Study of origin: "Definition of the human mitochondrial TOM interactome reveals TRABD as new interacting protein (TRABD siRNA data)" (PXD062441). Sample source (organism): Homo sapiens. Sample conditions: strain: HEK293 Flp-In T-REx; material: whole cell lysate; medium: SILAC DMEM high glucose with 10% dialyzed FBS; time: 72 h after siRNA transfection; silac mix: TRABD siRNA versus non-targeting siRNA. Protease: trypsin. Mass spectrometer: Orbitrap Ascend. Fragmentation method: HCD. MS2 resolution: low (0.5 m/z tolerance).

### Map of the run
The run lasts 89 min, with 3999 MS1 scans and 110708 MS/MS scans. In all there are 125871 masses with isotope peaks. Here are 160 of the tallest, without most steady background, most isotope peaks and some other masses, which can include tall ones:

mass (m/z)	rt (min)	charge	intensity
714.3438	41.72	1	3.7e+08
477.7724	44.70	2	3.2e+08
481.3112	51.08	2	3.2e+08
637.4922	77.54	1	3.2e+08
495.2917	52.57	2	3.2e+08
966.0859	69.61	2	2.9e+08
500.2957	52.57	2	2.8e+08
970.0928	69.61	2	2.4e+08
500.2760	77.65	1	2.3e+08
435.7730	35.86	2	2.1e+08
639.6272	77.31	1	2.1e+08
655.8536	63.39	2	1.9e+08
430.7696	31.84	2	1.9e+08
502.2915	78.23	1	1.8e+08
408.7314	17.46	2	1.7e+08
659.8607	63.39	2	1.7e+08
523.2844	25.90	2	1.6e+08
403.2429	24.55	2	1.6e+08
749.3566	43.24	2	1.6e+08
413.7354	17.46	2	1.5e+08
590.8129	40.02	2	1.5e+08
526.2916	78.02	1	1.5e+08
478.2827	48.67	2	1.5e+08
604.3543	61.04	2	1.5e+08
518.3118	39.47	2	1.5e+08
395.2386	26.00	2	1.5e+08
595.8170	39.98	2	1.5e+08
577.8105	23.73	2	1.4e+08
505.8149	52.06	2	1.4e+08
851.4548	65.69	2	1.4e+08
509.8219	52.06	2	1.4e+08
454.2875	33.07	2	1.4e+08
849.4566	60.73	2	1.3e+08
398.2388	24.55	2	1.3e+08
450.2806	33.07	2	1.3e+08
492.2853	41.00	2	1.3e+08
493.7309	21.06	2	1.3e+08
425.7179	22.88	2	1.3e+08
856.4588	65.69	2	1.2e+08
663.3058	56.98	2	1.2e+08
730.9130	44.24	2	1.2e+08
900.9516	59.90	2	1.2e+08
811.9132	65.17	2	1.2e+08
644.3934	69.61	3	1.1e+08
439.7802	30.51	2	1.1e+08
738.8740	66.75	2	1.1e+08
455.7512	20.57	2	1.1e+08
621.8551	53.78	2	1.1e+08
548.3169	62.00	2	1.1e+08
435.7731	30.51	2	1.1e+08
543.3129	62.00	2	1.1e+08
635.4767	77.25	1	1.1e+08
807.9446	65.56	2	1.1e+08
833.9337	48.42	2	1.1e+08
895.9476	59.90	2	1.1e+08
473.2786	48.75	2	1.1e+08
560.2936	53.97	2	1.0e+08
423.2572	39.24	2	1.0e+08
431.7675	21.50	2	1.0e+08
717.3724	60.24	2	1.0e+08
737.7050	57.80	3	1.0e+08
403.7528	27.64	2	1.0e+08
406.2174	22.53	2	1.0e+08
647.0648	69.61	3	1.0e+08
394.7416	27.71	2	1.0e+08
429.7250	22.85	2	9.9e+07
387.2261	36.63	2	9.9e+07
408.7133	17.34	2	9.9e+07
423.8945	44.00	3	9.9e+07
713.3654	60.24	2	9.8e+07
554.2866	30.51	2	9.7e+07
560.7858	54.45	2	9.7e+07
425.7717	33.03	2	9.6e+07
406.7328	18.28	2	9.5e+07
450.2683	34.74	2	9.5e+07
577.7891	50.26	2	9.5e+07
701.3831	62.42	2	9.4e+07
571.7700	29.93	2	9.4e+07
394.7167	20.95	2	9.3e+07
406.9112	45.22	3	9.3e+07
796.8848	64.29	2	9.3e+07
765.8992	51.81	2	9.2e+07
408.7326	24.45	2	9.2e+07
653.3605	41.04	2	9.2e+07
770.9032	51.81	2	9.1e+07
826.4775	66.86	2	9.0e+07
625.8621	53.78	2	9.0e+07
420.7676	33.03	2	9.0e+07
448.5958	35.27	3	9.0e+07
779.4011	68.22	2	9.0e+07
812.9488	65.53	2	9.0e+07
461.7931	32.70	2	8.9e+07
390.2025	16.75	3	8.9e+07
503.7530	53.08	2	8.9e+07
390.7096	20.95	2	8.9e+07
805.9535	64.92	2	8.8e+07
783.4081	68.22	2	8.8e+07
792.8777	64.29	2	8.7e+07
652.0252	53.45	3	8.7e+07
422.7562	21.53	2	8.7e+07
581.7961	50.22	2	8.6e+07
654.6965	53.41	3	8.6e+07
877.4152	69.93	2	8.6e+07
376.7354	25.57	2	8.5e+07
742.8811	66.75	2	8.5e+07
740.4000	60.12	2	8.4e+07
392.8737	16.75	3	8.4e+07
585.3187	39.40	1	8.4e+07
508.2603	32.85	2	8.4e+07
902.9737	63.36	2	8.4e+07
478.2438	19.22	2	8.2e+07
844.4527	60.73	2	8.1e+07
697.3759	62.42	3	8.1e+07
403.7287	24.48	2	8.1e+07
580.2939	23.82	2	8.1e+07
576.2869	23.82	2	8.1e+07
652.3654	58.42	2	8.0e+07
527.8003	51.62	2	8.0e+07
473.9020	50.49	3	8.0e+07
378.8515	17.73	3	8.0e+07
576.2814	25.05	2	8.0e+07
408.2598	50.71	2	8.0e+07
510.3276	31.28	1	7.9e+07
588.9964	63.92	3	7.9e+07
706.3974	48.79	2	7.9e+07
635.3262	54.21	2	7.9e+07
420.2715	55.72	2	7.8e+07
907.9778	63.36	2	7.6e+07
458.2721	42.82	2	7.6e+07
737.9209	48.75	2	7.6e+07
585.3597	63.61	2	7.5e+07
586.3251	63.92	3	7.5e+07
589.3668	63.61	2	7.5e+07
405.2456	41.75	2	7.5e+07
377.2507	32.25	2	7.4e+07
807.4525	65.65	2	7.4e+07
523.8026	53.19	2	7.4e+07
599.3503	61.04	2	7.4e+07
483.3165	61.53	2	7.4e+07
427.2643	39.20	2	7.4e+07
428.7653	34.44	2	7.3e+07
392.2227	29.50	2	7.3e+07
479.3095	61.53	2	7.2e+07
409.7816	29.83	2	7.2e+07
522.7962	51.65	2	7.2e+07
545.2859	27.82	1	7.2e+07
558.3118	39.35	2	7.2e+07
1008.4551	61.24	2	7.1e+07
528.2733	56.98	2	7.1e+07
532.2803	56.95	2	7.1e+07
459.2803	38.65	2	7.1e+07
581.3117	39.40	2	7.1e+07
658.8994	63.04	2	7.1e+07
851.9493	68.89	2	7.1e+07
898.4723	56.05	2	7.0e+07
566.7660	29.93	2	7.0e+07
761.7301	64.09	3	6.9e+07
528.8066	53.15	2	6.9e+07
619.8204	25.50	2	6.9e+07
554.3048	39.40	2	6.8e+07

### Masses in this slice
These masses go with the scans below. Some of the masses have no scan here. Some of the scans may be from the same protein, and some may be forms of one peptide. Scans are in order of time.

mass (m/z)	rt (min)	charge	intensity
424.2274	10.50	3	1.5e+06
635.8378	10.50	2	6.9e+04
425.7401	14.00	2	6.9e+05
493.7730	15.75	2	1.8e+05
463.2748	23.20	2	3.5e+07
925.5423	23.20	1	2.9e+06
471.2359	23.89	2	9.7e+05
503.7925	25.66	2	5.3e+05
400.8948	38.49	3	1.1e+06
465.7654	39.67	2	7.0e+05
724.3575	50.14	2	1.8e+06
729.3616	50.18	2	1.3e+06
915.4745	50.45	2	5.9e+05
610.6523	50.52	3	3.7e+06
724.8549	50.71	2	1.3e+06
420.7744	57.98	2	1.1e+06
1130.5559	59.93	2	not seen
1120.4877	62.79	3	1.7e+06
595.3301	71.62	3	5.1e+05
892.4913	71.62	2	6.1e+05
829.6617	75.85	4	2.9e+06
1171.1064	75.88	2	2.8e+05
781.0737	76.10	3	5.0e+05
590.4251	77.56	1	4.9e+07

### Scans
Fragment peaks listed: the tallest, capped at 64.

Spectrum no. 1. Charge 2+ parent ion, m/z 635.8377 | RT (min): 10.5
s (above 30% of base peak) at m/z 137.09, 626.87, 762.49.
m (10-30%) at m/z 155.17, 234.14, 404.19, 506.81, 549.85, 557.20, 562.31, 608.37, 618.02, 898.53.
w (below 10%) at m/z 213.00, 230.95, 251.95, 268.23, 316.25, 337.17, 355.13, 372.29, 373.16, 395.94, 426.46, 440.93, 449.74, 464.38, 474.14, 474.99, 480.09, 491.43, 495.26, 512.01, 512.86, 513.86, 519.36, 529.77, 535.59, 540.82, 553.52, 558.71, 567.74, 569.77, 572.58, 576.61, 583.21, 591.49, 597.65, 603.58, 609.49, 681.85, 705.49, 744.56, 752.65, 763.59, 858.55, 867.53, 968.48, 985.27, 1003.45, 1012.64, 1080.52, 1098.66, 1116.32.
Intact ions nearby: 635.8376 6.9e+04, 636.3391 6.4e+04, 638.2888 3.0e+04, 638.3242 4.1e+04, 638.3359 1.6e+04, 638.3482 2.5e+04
Assigned peaks: 155.17 y1 +K(+8.01), 268.23 y2 +L, 404.19 y3 +K(+8.01), 519.36 y4 +D, 705.49 y6 +GE, 762.49 y7 +G, 898.53 y8 +K(+8.01), 449.74 y8²⁺, 1012.64 y9 +N, 506.81 y9²⁺, 867.53 b8, 1003.45 b9 +K(+8.01), 137.09 y1-H2O, 562.31 y10-H2O²⁺, 355.13 b3-H2O, 1098.66 b10-H2O, 549.85 b10-H2O²⁺, 626.87 parent-H2O²⁺, 763.59 y7 isotope
First choice: EENK(+8.01)GGEDK(+8.01)LK(+8.01) - 99%
Protein: 14-3-3 protein epsilon (YWHAE, P62258)

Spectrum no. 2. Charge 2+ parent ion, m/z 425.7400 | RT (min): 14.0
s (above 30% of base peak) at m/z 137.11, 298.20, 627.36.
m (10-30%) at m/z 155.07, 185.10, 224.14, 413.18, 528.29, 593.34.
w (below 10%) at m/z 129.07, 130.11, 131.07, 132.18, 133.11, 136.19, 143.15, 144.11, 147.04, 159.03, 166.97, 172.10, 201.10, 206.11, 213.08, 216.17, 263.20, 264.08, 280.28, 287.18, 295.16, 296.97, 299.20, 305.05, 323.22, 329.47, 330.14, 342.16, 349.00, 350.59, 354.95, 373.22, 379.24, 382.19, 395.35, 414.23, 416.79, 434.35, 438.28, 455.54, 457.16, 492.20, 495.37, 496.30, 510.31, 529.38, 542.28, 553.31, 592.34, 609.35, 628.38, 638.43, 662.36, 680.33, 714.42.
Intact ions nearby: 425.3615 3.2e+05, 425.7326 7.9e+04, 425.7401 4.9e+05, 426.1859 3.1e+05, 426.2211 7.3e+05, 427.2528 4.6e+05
Assigned peaks: 185.10 y1 +R(+10.01), 298.20 y2 +L, 413.18 y3 +D, 528.29 y4 +D, 627.36 y5 +V, 382.19 y6²⁺ +K(+8.01), 224.14 b2 +SK(+8.01), 323.22 b3 +V, 438.28 b4 +D, 553.31 b5 +D, 510.31 y4-H2O, 609.35 y5-H2O, 373.22 y6-H2O²⁺, 206.11 b2-H2O, 295.16 a3, 414.23 y3 isotope, 529.38 y4 isotope, 628.38 y5 isotope
First choice: SK(+8.01)VDDLR(+10.01) - 99%
Protein: 26S proteasome regulatory subunit 4 (PSMC1, P62191)

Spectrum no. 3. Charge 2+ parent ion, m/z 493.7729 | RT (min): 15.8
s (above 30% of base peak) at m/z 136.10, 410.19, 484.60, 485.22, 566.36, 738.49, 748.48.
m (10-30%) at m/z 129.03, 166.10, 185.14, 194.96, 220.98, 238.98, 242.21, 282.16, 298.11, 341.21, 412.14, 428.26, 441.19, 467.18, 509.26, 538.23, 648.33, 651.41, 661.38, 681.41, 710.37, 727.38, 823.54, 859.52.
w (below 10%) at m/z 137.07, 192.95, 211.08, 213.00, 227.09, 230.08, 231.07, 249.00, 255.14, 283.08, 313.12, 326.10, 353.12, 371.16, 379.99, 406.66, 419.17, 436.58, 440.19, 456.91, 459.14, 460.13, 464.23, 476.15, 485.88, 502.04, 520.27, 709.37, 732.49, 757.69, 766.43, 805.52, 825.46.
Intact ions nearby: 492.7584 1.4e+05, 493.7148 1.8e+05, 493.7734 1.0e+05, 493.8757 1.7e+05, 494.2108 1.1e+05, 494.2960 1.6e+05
Assigned peaks: 185.14 y1 +R(+10.01), 313.12 y2 +Q, 441.19 y3 +Q, 538.23 y4 +P, 651.41 y5 +L, 748.48 y6 +P, 238.98 b2 +HT, 211.08 a2, 485.22 parent-H2O²⁺
First choice: HTPLPQQR(+10.01) - 99%
Protein: Telomere length regulation protein TEL2 homolog (TELO2, Q9Y4R8)

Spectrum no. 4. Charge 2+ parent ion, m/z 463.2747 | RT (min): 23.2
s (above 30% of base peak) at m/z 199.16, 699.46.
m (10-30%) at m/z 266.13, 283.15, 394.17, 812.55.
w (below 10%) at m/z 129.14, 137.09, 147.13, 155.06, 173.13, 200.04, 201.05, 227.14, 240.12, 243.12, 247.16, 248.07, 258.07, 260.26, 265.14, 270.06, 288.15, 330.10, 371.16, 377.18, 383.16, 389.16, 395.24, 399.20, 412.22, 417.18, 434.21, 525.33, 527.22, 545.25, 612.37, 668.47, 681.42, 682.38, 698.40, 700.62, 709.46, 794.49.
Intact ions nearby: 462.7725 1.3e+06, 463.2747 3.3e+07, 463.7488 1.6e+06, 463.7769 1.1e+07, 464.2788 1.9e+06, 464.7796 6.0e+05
Assigned peaks: 155.06 y1 +K(+8.01), 283.15 y2 +Q, 412.22 y3 +E, 525.33 y4 +I, 612.37 y5 +S, 699.46 y6 +S, 812.55 y7 +I, 227.14 b2 +II, 137.09 y1-H2O, 265.14 y2-H2O, 266.13 y2-NH3, 394.17 y3-H2O, 681.42 y6-H2O, 794.49 y7-H2O, 199.16 a2, 700.62 y6 isotope
First choice: IISSIEQK(+8.01) - 99%
Protein: 14-3-3 protein epsilon (YWHAE, P62258)

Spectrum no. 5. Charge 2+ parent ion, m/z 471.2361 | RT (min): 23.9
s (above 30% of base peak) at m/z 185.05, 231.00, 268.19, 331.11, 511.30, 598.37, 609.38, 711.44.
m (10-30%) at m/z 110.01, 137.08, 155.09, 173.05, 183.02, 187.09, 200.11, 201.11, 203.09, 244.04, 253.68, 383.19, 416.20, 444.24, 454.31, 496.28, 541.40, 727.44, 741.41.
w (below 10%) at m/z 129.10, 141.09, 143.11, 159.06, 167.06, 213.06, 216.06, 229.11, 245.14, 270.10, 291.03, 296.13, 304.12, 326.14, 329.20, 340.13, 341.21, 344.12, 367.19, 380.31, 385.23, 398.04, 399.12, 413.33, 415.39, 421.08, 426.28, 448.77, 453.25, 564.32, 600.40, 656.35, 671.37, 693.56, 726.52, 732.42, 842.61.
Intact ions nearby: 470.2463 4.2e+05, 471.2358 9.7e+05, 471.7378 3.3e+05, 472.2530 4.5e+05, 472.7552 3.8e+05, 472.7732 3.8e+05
Assigned peaks: 155.09 y1 +K(+8.01), 268.19 y2 +I, 383.19 y3 +D, 454.31 y4 +A, 511.30 y5 +G, 598.37 y6 +S, 711.44 y7 +L, 231.00 b2 +DD, 344.12 b3 +L, 137.08 y1-H2O, 213.06 b2-H2O, 326.14 b3-H2O, 656.35 b7-H2O, 203.09 a2
First choice: DDLSGADIK(+8.01) - 99%
Protein: 26S proteasome regulatory subunit 4 (PSMC1, P62191)

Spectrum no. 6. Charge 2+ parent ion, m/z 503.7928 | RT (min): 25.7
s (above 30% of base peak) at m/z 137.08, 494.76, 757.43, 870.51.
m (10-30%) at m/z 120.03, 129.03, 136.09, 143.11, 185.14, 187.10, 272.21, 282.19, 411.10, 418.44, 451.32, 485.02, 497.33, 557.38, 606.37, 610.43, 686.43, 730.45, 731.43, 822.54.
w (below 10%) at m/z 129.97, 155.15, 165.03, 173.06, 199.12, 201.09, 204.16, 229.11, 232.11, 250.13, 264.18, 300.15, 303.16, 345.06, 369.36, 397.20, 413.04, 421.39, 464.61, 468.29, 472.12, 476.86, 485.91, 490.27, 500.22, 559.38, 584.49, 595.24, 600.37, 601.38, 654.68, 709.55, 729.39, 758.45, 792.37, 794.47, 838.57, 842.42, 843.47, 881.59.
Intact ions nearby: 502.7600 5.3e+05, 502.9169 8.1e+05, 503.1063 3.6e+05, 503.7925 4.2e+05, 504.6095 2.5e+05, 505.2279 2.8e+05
Assigned peaks: 185.14 y1 +R(+10.01), 282.19 y2 +P, 557.38 y4 +QF, 686.43 y5 +E, 757.43 y6 +A, 870.51 y7 +L, 250.13 b2 +K(+8.01)L, 822.54 b7, 264.18 y2-H2O, 794.47 a7, 494.76 parent-H2O²⁺, 120.03 F immonium, 758.45 y6 isotope
First choice: K(+8.01)LAEQFPR(+10.01) - 99%
Protein: Transcription factor BTF3 homolog 4 (BTF3L4, Q96K17)

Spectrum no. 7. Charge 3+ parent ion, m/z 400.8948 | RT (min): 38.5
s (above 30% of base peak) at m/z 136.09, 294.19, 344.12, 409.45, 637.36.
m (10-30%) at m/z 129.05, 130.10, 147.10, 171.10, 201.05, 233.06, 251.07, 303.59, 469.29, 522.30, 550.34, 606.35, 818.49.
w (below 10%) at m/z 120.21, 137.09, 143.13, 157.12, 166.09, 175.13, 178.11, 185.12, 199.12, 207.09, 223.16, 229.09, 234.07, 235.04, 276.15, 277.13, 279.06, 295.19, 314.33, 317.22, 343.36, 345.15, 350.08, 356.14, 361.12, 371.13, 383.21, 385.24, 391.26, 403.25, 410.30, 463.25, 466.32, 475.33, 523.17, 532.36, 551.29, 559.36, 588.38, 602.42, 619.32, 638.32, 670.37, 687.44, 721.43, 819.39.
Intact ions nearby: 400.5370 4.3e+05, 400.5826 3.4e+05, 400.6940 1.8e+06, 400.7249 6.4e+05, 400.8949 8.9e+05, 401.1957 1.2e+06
Assigned peaks: 185.12 y1 +R(+10.01), 356.14 y3 +GN, 469.29 y4 +L, 606.35 y5 +H, 303.59 y5²⁺, 721.43 y6 +D, 818.49 y7 +P, 409.45 y7²⁺, 466.32 y8²⁺ +L, 199.12 b2 +VV, 136.09 b3²⁺ +A, 383.21 b4 +L, 171.10 a2, 819.39 y7 isotope
First choice: VVALPDHLGNR(+10.01) - 99%
Protein: Telomere length regulation protein TEL2 homolog (TELO2, Q9Y4R8)

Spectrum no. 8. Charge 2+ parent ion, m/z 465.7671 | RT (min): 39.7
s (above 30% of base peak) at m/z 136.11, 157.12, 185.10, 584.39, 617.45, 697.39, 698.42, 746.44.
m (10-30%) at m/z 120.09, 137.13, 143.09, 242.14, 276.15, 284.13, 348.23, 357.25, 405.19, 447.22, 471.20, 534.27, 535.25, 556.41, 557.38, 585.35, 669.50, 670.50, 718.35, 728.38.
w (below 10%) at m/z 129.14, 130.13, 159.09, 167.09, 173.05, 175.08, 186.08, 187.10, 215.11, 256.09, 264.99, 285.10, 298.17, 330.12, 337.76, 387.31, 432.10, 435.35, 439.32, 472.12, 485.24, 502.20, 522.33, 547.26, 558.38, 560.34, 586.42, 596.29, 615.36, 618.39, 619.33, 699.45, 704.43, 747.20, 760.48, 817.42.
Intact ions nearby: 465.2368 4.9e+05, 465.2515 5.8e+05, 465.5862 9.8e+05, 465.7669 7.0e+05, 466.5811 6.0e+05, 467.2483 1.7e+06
Assigned peaks: 348.23 y2 +YR(+10.01), 447.22 y3 +V, 560.34 y4 +L, 617.45 y5 +G, 746.44 y6 +E, 330.12 y2-H2O, 157.12 a2, 185.10 y1 or b2, 728.38 b7-H2O or y6-H2O, 136.11 Y immonium, 618.39 y5 isotope
First choice: ALEGLVYR(+10.01) - 99%
Protein: Telomere length regulation protein TEL2 homolog (TELO2, Q9Y4R8)

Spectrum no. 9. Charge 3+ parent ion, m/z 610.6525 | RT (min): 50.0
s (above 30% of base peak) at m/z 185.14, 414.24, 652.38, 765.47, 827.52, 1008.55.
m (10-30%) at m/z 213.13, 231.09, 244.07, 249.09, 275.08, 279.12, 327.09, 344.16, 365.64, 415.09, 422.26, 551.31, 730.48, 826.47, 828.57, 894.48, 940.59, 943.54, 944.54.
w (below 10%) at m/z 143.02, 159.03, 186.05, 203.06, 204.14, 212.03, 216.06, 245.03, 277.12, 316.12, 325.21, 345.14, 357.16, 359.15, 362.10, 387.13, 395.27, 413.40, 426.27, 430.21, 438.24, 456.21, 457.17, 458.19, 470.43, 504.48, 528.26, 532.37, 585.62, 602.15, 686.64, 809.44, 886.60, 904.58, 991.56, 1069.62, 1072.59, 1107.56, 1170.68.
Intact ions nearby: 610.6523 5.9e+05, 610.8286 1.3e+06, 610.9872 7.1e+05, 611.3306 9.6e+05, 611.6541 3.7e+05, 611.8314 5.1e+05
Assigned peaks: 185.14 y1 +R(+10.01), 395.27 y3 +PI, 532.37 y4 +H, 730.48 y6 +PT, 827.52 y7 +P, 414.24 y7²⁺, 940.59 y8 +L, 1069.62 y9 +E, 1170.68 y10 +T, 143.02 b2 +AA, 458.19 b5 +SDI, 809.44 y7-H2O, 327.09 b4-H2O, 828.57 y7 isotope
First choice: AASDIAMTELPPTHPIR(+10.01) - 99%
Protein: 14-3-3 protein epsilon (YWHAE, P62258)

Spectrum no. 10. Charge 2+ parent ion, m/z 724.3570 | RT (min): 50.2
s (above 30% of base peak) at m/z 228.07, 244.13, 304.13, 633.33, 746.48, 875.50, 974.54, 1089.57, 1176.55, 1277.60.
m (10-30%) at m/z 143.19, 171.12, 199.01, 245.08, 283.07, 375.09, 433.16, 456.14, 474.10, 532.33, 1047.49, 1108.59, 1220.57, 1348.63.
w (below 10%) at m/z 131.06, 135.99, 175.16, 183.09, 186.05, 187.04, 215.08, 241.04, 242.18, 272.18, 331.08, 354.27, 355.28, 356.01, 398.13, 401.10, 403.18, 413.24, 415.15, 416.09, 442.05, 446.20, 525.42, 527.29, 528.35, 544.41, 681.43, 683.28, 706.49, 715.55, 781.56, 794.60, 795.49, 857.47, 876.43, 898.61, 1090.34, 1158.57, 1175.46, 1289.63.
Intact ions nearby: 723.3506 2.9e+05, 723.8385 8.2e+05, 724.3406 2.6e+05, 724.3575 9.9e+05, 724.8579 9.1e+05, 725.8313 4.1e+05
Assigned peaks: 175.16 y1 +R, 304.13 y2 +E, 433.16 y3 +E, 532.33 y4 +V, 633.33 y5 +T, 746.48 y6 +L, 875.50 y7 +E, 974.54 y8 +V, 1089.57 y9 +D, 1220.57 y10 +M, 1277.60 y11 +G, 1348.63 y12 +A, 171.12 b2 +VA, 228.07 b3 +G, 474.10 b5 +MD, 415.15 y3-H2O, 857.47 y7-H2O, 456.14 b5-H2O, 143.19 a2, 331.08 a4, 446.20 a5, 715.55 parent-H2O²⁺, 876.43 y7 isotope
First choice: VAGMDVELTVEER - 99%
Protein: 14-3-3 protein epsilon (YWHAE, P62258)

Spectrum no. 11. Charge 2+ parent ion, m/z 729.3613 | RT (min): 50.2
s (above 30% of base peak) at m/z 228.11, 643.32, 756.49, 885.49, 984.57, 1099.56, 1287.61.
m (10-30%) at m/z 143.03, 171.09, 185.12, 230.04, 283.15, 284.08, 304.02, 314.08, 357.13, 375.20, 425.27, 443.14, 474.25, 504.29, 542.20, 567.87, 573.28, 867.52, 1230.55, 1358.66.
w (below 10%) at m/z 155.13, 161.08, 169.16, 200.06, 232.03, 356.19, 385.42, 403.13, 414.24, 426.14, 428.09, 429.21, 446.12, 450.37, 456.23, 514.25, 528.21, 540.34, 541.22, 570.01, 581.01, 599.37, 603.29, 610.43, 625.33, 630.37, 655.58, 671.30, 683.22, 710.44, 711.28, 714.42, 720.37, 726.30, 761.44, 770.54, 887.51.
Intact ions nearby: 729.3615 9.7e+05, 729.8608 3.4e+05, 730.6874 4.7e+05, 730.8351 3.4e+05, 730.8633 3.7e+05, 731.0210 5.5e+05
Against scan 10, the neutral mass is about 10.01 Da heavier. Recurring here: scan 10's b2, b3 and b5. Moved by the same mass: that scan's y1 to 185.12, y2 to 314.08, y3 to 443.14, y4 to 542.20, y5 to 643.32.
Assigned peaks: 185.12 y1 +R(+10.01), 314.08 y2 +E, 443.14 y3 +E, 542.20 y4 +V, 643.32 y5 +T, 756.49 y6 +L, 885.49 y7 +E, 984.57 y8 +V, 1099.56 y9 +D, 1230.55 y10 +M, 1287.61 y11 +G, 1358.66 y12 +A, 171.09 b2 +VA, 228.11 b3 +G, 474.25 b5 +MD, 573.28 b6 +V, 425.27 y3-H2O, 625.33 y5-H2O, 867.52 y7-H2O, 456.23 b5-H2O, 143.03 a2, 200.06 a3, 446.12 a5, 720.37 parent-H2O²⁺
First choice: VAGMDVELTVEER(+10.01) - 99%
Protein: 14-3-3 protein epsilon (YWHAE, P62258)

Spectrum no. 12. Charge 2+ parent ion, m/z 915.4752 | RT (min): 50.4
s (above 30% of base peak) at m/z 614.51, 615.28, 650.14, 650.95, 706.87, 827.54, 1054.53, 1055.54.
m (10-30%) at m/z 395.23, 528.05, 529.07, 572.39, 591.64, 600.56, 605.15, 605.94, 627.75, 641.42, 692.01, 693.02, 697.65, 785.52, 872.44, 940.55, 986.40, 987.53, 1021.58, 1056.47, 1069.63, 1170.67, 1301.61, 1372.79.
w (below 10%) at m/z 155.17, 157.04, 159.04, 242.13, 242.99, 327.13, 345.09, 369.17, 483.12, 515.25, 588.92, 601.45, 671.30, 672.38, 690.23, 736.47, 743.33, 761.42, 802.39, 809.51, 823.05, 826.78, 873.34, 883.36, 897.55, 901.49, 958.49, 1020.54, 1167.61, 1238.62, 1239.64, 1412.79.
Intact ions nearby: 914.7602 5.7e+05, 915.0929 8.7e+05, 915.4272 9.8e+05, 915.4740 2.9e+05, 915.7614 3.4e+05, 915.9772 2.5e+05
Same neutral mass as scan 9, in a different charge state and at about the same time. Recurring here: that scan's y3, y7, y8, y9 and y10.
Assigned peaks: 395.23 y3 +PIR(+10.01), 827.54 y7, 940.55 y8 +L, 1069.63 y9 +E, 1170.67 y10 +T, 1301.61 y11 +M, 1372.79 y12 +A, 345.09 b4, 761.42 b8, 515.25 y4-NH3, 809.51 y7-H2O, 327.13 b4-H2O, 743.33 b8-H2O, 872.44 b9-H2O, 873.34 b9-H2O isotope
First choice: AASDIAMTELPPTHPIR(+10.01) - 99%
Protein: 14-3-3 protein epsilon (YWHAE, P62258)

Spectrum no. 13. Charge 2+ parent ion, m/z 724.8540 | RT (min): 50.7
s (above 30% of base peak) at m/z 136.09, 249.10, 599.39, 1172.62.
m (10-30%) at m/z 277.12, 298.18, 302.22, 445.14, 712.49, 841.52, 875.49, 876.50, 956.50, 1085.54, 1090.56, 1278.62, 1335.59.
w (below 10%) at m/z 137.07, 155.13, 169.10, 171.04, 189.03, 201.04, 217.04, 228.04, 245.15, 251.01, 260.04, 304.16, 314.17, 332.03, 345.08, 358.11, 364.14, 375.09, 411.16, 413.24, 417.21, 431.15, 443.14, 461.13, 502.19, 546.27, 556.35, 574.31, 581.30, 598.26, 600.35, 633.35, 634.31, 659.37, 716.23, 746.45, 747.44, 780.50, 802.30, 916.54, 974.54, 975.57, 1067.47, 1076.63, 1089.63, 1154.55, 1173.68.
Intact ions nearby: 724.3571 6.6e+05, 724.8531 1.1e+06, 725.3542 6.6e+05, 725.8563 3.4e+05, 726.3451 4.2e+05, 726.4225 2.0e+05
Assigned peaks: 155.13 y1 +K(+8.01), 302.22 y2 +F, 431.15 y3 +E, 502.19 y4 +A, 599.39 y5 +P, 712.49 y6 +L, 841.52 y7 +E, 956.50 y8 +D, 1085.54 y9 +E, 1172.62 y10 +S, 1335.59 y11 +Y, 277.12 b2 +LY, 364.14 b3 +S, 413.24 y3-H2O, 581.30 y5-H2O, 1067.47 y9-H2O, 1154.55 y10-H2O, 249.10 a2, 136.09 Y immonium, 600.35 y5 isotope, 1173.68 y10 isotope
First choice: LYSEDELPAEFK(+8.01) - 99%
Protein: Cilia- and flagella-associated protein 20 (CFAP20, Q9Y6A4)

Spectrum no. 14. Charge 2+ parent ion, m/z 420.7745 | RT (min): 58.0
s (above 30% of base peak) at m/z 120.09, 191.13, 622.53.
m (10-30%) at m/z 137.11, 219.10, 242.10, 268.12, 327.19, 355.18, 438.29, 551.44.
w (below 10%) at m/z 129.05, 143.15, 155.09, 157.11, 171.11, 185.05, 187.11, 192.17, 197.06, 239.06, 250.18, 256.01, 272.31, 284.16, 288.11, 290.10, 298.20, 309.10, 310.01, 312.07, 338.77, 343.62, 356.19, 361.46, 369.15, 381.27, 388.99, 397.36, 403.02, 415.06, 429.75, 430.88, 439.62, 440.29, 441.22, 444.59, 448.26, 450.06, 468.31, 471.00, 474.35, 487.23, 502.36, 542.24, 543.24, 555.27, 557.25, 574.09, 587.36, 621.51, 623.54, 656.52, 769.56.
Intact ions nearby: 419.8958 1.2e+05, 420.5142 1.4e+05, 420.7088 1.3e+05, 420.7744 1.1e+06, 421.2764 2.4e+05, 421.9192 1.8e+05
Assigned peaks: 155.09 y1 +K(+8.01), 268.12 y2 +L, 381.27 y3 +I, 438.29 y4 +G, 551.44 y5 +L, 622.53 y6 +A, 769.56 y7 +F, 219.10 b2 +AF, 290.10 b3 +A, 137.11 y1-H2O, 250.18 y2-H2O, 191.13 a2, 120.09 F immonium, 623.54 y6 isotope
First choice: AFALGILK(+8.01) - 99%
Protein: N-alpha-acetyltransferase 35, NatC auxiliary subunit (NAA35, Q5VZE5)

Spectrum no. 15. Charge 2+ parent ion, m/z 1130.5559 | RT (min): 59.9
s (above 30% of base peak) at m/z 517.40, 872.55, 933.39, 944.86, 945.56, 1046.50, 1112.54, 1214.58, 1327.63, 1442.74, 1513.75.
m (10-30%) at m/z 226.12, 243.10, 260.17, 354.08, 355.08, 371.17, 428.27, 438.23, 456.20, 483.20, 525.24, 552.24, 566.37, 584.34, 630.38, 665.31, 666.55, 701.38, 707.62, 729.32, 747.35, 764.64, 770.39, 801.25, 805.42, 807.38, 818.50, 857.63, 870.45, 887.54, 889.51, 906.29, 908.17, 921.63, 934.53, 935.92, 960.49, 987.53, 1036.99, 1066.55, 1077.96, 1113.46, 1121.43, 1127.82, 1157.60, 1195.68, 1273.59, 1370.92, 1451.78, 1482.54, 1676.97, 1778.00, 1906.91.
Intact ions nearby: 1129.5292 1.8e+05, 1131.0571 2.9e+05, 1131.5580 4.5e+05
Assigned peaks: 260.17 y2 +IK, 517.40 y4 +QE, 630.38 y5 +I, 872.55 y7 +NQ, 987.53 y8 +D, 1157.60 y10 +GL, 1214.58 y11 +G, 1327.63 y12 +I, 1442.74 y13 +D, 1513.75 y14 +A, 1676.97 y15 +Y, 1778.00 y16 +T, 889.51 y16²⁺, 1906.91 y17 +E, 1066.55 y19²⁺ +PQ, 226.12 b2 +(+57.02)-AP, 354.08 b3 +Q, 483.20 b4 +E, 584.34 b5 +T, 747.35 b6 +Y, 818.50 b7 +A, 933.39 b8 +D, 1046.50 b9 +I, 1273.59 b12 +GGL, 243.10 y2-NH3, 371.17 y3-H2O, 566.37 b5-H2O, 729.32 b6-H2O, 801.25 b7-NH3, 1121.43 parent-H2O²⁺, 934.53 b8 isotope
First choice: (+57.02)-APQETYADIGGLDNQIQEIK - 75%
Protein: 26S proteasome regulatory subunit 4 (PSMC1, P62191), if the peptide is right

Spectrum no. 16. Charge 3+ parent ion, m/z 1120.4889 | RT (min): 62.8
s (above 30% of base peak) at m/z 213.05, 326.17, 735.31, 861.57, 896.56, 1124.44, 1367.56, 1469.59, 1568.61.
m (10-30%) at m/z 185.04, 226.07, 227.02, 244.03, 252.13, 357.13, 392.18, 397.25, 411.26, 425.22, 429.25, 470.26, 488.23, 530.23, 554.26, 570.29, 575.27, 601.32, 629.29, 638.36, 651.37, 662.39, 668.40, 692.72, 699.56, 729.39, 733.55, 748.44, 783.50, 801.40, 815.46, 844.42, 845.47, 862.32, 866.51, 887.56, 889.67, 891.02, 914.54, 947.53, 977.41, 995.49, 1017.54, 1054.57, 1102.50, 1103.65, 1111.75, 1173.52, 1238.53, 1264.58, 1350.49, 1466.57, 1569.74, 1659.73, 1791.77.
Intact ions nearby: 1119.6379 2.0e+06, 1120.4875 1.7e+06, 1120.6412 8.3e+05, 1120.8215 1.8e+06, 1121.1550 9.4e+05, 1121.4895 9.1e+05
Assigned peaks: 575.27 y5, 662.39 y6 +S, 862.32 y8 +EA, 977.41 y9 +D, 1124.44 y10 +F, 1238.53 y11 +N, 1367.56 y12 +E, 1466.57 y13 +V, 1791.77 y16 +PDL, 896.56 y16²⁺, 638.36 b6, 866.51 b8 +ID, 995.49 b9 +E, 1469.59 b13, 735.31 b13²⁺, 1568.61 b14 +V, 891.02 b16²⁺ +PD, 947.53 b17²⁺ +L, 429.25 y4-H2O, 844.42 y8-H2O, 1350.49 y12-NH3, 887.56 y16-H2O²⁺, 845.47 y8-H2O isotope, 1569.74 b14 isotope
First choice: APKPEDIDEEDDDVPDLVENFDEASKNEAN - 99%
Protein: Transcription factor BTF3 homolog 4 (BTF3L4, Q96K17)

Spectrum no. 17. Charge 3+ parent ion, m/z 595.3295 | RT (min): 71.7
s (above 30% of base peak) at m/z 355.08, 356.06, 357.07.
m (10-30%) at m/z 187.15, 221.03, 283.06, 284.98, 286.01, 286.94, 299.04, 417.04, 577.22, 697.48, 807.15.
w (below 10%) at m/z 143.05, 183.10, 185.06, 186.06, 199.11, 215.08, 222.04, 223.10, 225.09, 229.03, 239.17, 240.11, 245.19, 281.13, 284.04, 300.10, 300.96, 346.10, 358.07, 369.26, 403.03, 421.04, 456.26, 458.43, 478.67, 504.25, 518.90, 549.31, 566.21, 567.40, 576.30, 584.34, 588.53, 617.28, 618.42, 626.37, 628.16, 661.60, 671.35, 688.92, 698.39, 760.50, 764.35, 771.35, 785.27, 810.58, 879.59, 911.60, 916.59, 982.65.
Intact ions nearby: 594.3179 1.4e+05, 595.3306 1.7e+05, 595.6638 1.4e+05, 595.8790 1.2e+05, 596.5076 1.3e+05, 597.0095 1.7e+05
Assigned peaks: 369.26 y3 +TLK(+8.01), 584.34 y5 +QS, 697.48 y6 +L, 810.58 y7 +I, 911.60 y8 +T, 982.65 y9 +A, 215.08 b2 +TL, 223.10 b4²⁺ +TE, 567.40 y5-NH3, 671.35 b6-H2O, 187.15 a2, 698.39 y6 isotope
First choice: TLTEDEIATILQSTLK(+8.01) - 99%
Protein: Serine/threonine-protein kinase 4 (STK4, Q13043)

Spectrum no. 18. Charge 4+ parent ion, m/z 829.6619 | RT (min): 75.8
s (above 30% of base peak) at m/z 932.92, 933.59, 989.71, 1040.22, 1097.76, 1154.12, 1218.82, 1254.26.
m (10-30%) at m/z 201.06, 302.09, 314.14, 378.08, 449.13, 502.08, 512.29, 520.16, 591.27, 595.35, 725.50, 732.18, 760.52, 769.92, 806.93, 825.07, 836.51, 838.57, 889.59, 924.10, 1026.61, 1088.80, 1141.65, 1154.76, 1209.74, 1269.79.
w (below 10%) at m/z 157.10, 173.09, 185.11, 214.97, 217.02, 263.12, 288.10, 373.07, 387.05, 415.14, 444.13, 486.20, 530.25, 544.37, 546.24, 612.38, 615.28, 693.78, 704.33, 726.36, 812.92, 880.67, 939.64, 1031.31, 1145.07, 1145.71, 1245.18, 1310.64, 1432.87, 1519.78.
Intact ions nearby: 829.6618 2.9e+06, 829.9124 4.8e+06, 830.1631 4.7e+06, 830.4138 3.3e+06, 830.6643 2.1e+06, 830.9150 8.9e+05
Assigned peaks: 288.10 y2 +LR, 201.06 y3²⁺ +L, 812.92 y13²⁺, 932.92 y24³⁺, 520.16 b5, 591.27 b6 +A, 704.33 b7 +I, 157.10 y1-H2O, 512.29 y4-NH3, 1519.78 y12-H2O, 387.05 b4-H2O, 502.08 b5-H2O, 1026.61 y8-H2O or b19-H2O²⁺
First choice: AAFDDAIAELDTLSEESYKDSTLIM(+57.02)QLLR - 25%; alternatively AAFDDAIAELDTLSEESYK(+57.02)DSTLIMQLLR - 10%
Protein: 14-3-3 protein epsilon (YWHAE, P62258), if the peptide is right

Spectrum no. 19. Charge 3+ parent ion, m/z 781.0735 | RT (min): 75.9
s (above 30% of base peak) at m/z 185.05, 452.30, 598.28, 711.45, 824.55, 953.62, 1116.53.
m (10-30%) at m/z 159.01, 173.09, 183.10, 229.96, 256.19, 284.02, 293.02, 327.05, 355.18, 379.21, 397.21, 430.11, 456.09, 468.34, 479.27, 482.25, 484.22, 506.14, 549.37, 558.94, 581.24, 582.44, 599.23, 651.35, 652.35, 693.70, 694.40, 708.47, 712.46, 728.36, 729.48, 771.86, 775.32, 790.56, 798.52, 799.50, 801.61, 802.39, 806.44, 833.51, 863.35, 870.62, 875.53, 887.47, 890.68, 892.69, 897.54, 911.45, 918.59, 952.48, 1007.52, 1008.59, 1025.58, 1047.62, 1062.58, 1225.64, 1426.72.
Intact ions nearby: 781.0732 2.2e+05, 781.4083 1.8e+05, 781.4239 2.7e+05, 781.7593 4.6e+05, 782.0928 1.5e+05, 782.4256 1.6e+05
Assigned peaks: 185.05 y1 +R(+10.01), 397.21 y3 +PD, 484.22 y4 +S, 598.28 y5 +N, 711.45 y6 +L, 824.55 y7 +I, 953.62 y8 +E, 1116.53 y9 +Y, 558.94 y9²⁺, 1426.72 y11 +FY, 355.18 b4, 468.34 b5 +L, 582.44 b6 +N, 729.48 b7 +F, 1062.58 b10 +SVF, 1225.64 b11 +Y, 379.21 y3-H2O, 581.24 y5-NH3, 806.44 y7-H2O, 897.54 b9-H2O, 256.19 a3, 775.32 parent-H2O³⁺, 599.23 y5 isotope, 712.46 y6 isotope
First choice: LGLALNFSVFYYEILNSPDR(+10.01) - 99%
Protein: 14-3-3 protein epsilon (YWHAE, P62258)

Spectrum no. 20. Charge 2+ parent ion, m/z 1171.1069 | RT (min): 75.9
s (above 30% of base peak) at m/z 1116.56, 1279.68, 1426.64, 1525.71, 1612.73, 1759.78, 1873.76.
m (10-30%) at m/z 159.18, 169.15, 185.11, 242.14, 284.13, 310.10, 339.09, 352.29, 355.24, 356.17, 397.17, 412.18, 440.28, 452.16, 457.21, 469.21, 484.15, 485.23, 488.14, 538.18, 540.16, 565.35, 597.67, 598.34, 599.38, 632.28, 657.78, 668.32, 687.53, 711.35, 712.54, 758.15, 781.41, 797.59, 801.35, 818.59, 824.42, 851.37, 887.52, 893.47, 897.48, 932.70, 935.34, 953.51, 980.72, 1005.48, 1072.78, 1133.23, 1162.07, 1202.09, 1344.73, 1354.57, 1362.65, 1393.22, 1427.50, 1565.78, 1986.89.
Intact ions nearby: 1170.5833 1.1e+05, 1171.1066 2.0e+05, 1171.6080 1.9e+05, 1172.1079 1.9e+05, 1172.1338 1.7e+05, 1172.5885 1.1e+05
Same neutral mass as scan 19, in a different charge state and at about the same time. Shared peaks include that scan's y1, y3, y4, y5, y7, y8, y9 and y11.
Assigned peaks: 185.11 y1 +R(+10.01), 397.17 y3 +PD, 484.15 y4 +S, 598.34 y5 +N, 824.42 y7 +IL, 953.51 y8 +E, 1116.56 y9 +Y, 1279.68 y10 +Y, 1426.64 y11 +F, 1525.71 y12 +V, 1612.73 y13 +S, 1759.78 y14 +F, 1873.76 y15 +N, 1986.89 y16 +L, 284.13 b3 +LGL, 355.24 b4 +A, 565.35 b6-NH3, 897.48 b9-H2O, 440.28 a5, 887.52 a9, 711.35 y6 or b7-H2O, 1162.07 parent-H2O²⁺, 1427.50 y11 isotope
First choice: LGLALNFSVFYYEILNSPDR(+10.01) - 99%
Protein: 14-3-3 protein epsilon (YWHAE, P62258)

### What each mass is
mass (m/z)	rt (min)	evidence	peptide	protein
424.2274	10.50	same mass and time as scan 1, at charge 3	EENK(+8.01)GGEDK(+8.01)LK(+8.01)	YWHAE
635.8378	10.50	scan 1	EENK(+8.01)GGEDK(+8.01)LK(+8.01)	YWHAE
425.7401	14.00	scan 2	SK(+8.01)VDDLR(+10.01)	PSMC1
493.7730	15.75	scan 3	HTPLPQQR(+10.01)	TELO2
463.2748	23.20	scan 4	IISSIEQK(+8.01)	YWHAE
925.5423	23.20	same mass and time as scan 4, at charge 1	IISSIEQK(+8.01)	YWHAE
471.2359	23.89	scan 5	DDLSGADIK(+8.01)	PSMC1
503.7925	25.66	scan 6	K(+8.01)LAEQFPR(+10.01)	BTF3L4
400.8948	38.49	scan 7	VVALPDHLGNR(+10.01)	TELO2
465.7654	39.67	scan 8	ALEGLVYR(+10.01)	TELO2
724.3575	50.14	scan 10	VAGMDVELTVEER	YWHAE
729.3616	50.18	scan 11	VAGMDVELTVEER(+10.01)	YWHAE
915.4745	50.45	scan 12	AASDIAMTELPPTHPIR(+10.01)	YWHAE
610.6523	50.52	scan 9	AASDIAMTELPPTHPIR(+10.01)	YWHAE
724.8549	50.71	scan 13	LYSEDELPAEFK(+8.01)	CFAP20
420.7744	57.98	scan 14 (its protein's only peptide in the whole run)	AFALGILK(+8.01)	NAA35 (rests on one peptide)
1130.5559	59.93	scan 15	(+57.02)-APQETYADIGGLDNQIQEIK (uncertain)	PSMC1, if the peptide is right
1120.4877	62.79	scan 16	APKPEDIDEEDDDVPDLVENFDEASKNEAN	BTF3L4
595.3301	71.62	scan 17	TLTEDEIATILQSTLK(+8.01)	STK4
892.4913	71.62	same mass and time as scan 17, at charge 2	TLTEDEIATILQSTLK(+8.01)	STK4
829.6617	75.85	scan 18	AAFDDAIAELDTLSEESYKDSTLIM(+57.02)QLLR (only a guess)	YWHAE, if the peptide is right
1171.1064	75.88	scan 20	LGLALNFSVFYYEILNSPDR(+10.01)	YWHAE
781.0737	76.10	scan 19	LGLALNFSVFYYEILNSPDR(+10.01)	YWHAE
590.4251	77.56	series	probably an ethoxylated polymer, in a series 44.026 Da apart in neutral mass	-

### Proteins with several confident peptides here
- Scans 1, 4, 9, 10, 11, 12, 19 and 20: 5 peptides of 14-3-3 protein epsilon (YWHAE, P62258). These scans cover residues 30-42, 62-80 and 154-190 of its 255 residues. Scan 18 may belong here too.
- Scans 2 and 5: 2 peptides of 26S proteasome regulatory subunit 4 (PSMC1, P62191). These scans cover residues 97-103 and 388-396 of its 440 residues. Scan 15 may belong here too.
- Scans 3, 7 and 8: 3 peptides of Telomere length regulation protein TEL2 homolog (TELO2, Q9Y4R8). These scans cover residues 160-170, 351-358 and 537-544 of its 837 residues.
- Scans 6 and 16: 2 peptides of Transcription factor BTF3 homolog 4 (BTF3L4, Q96K17). These scans cover residues 115-122 and 129-158 of its 158 residues.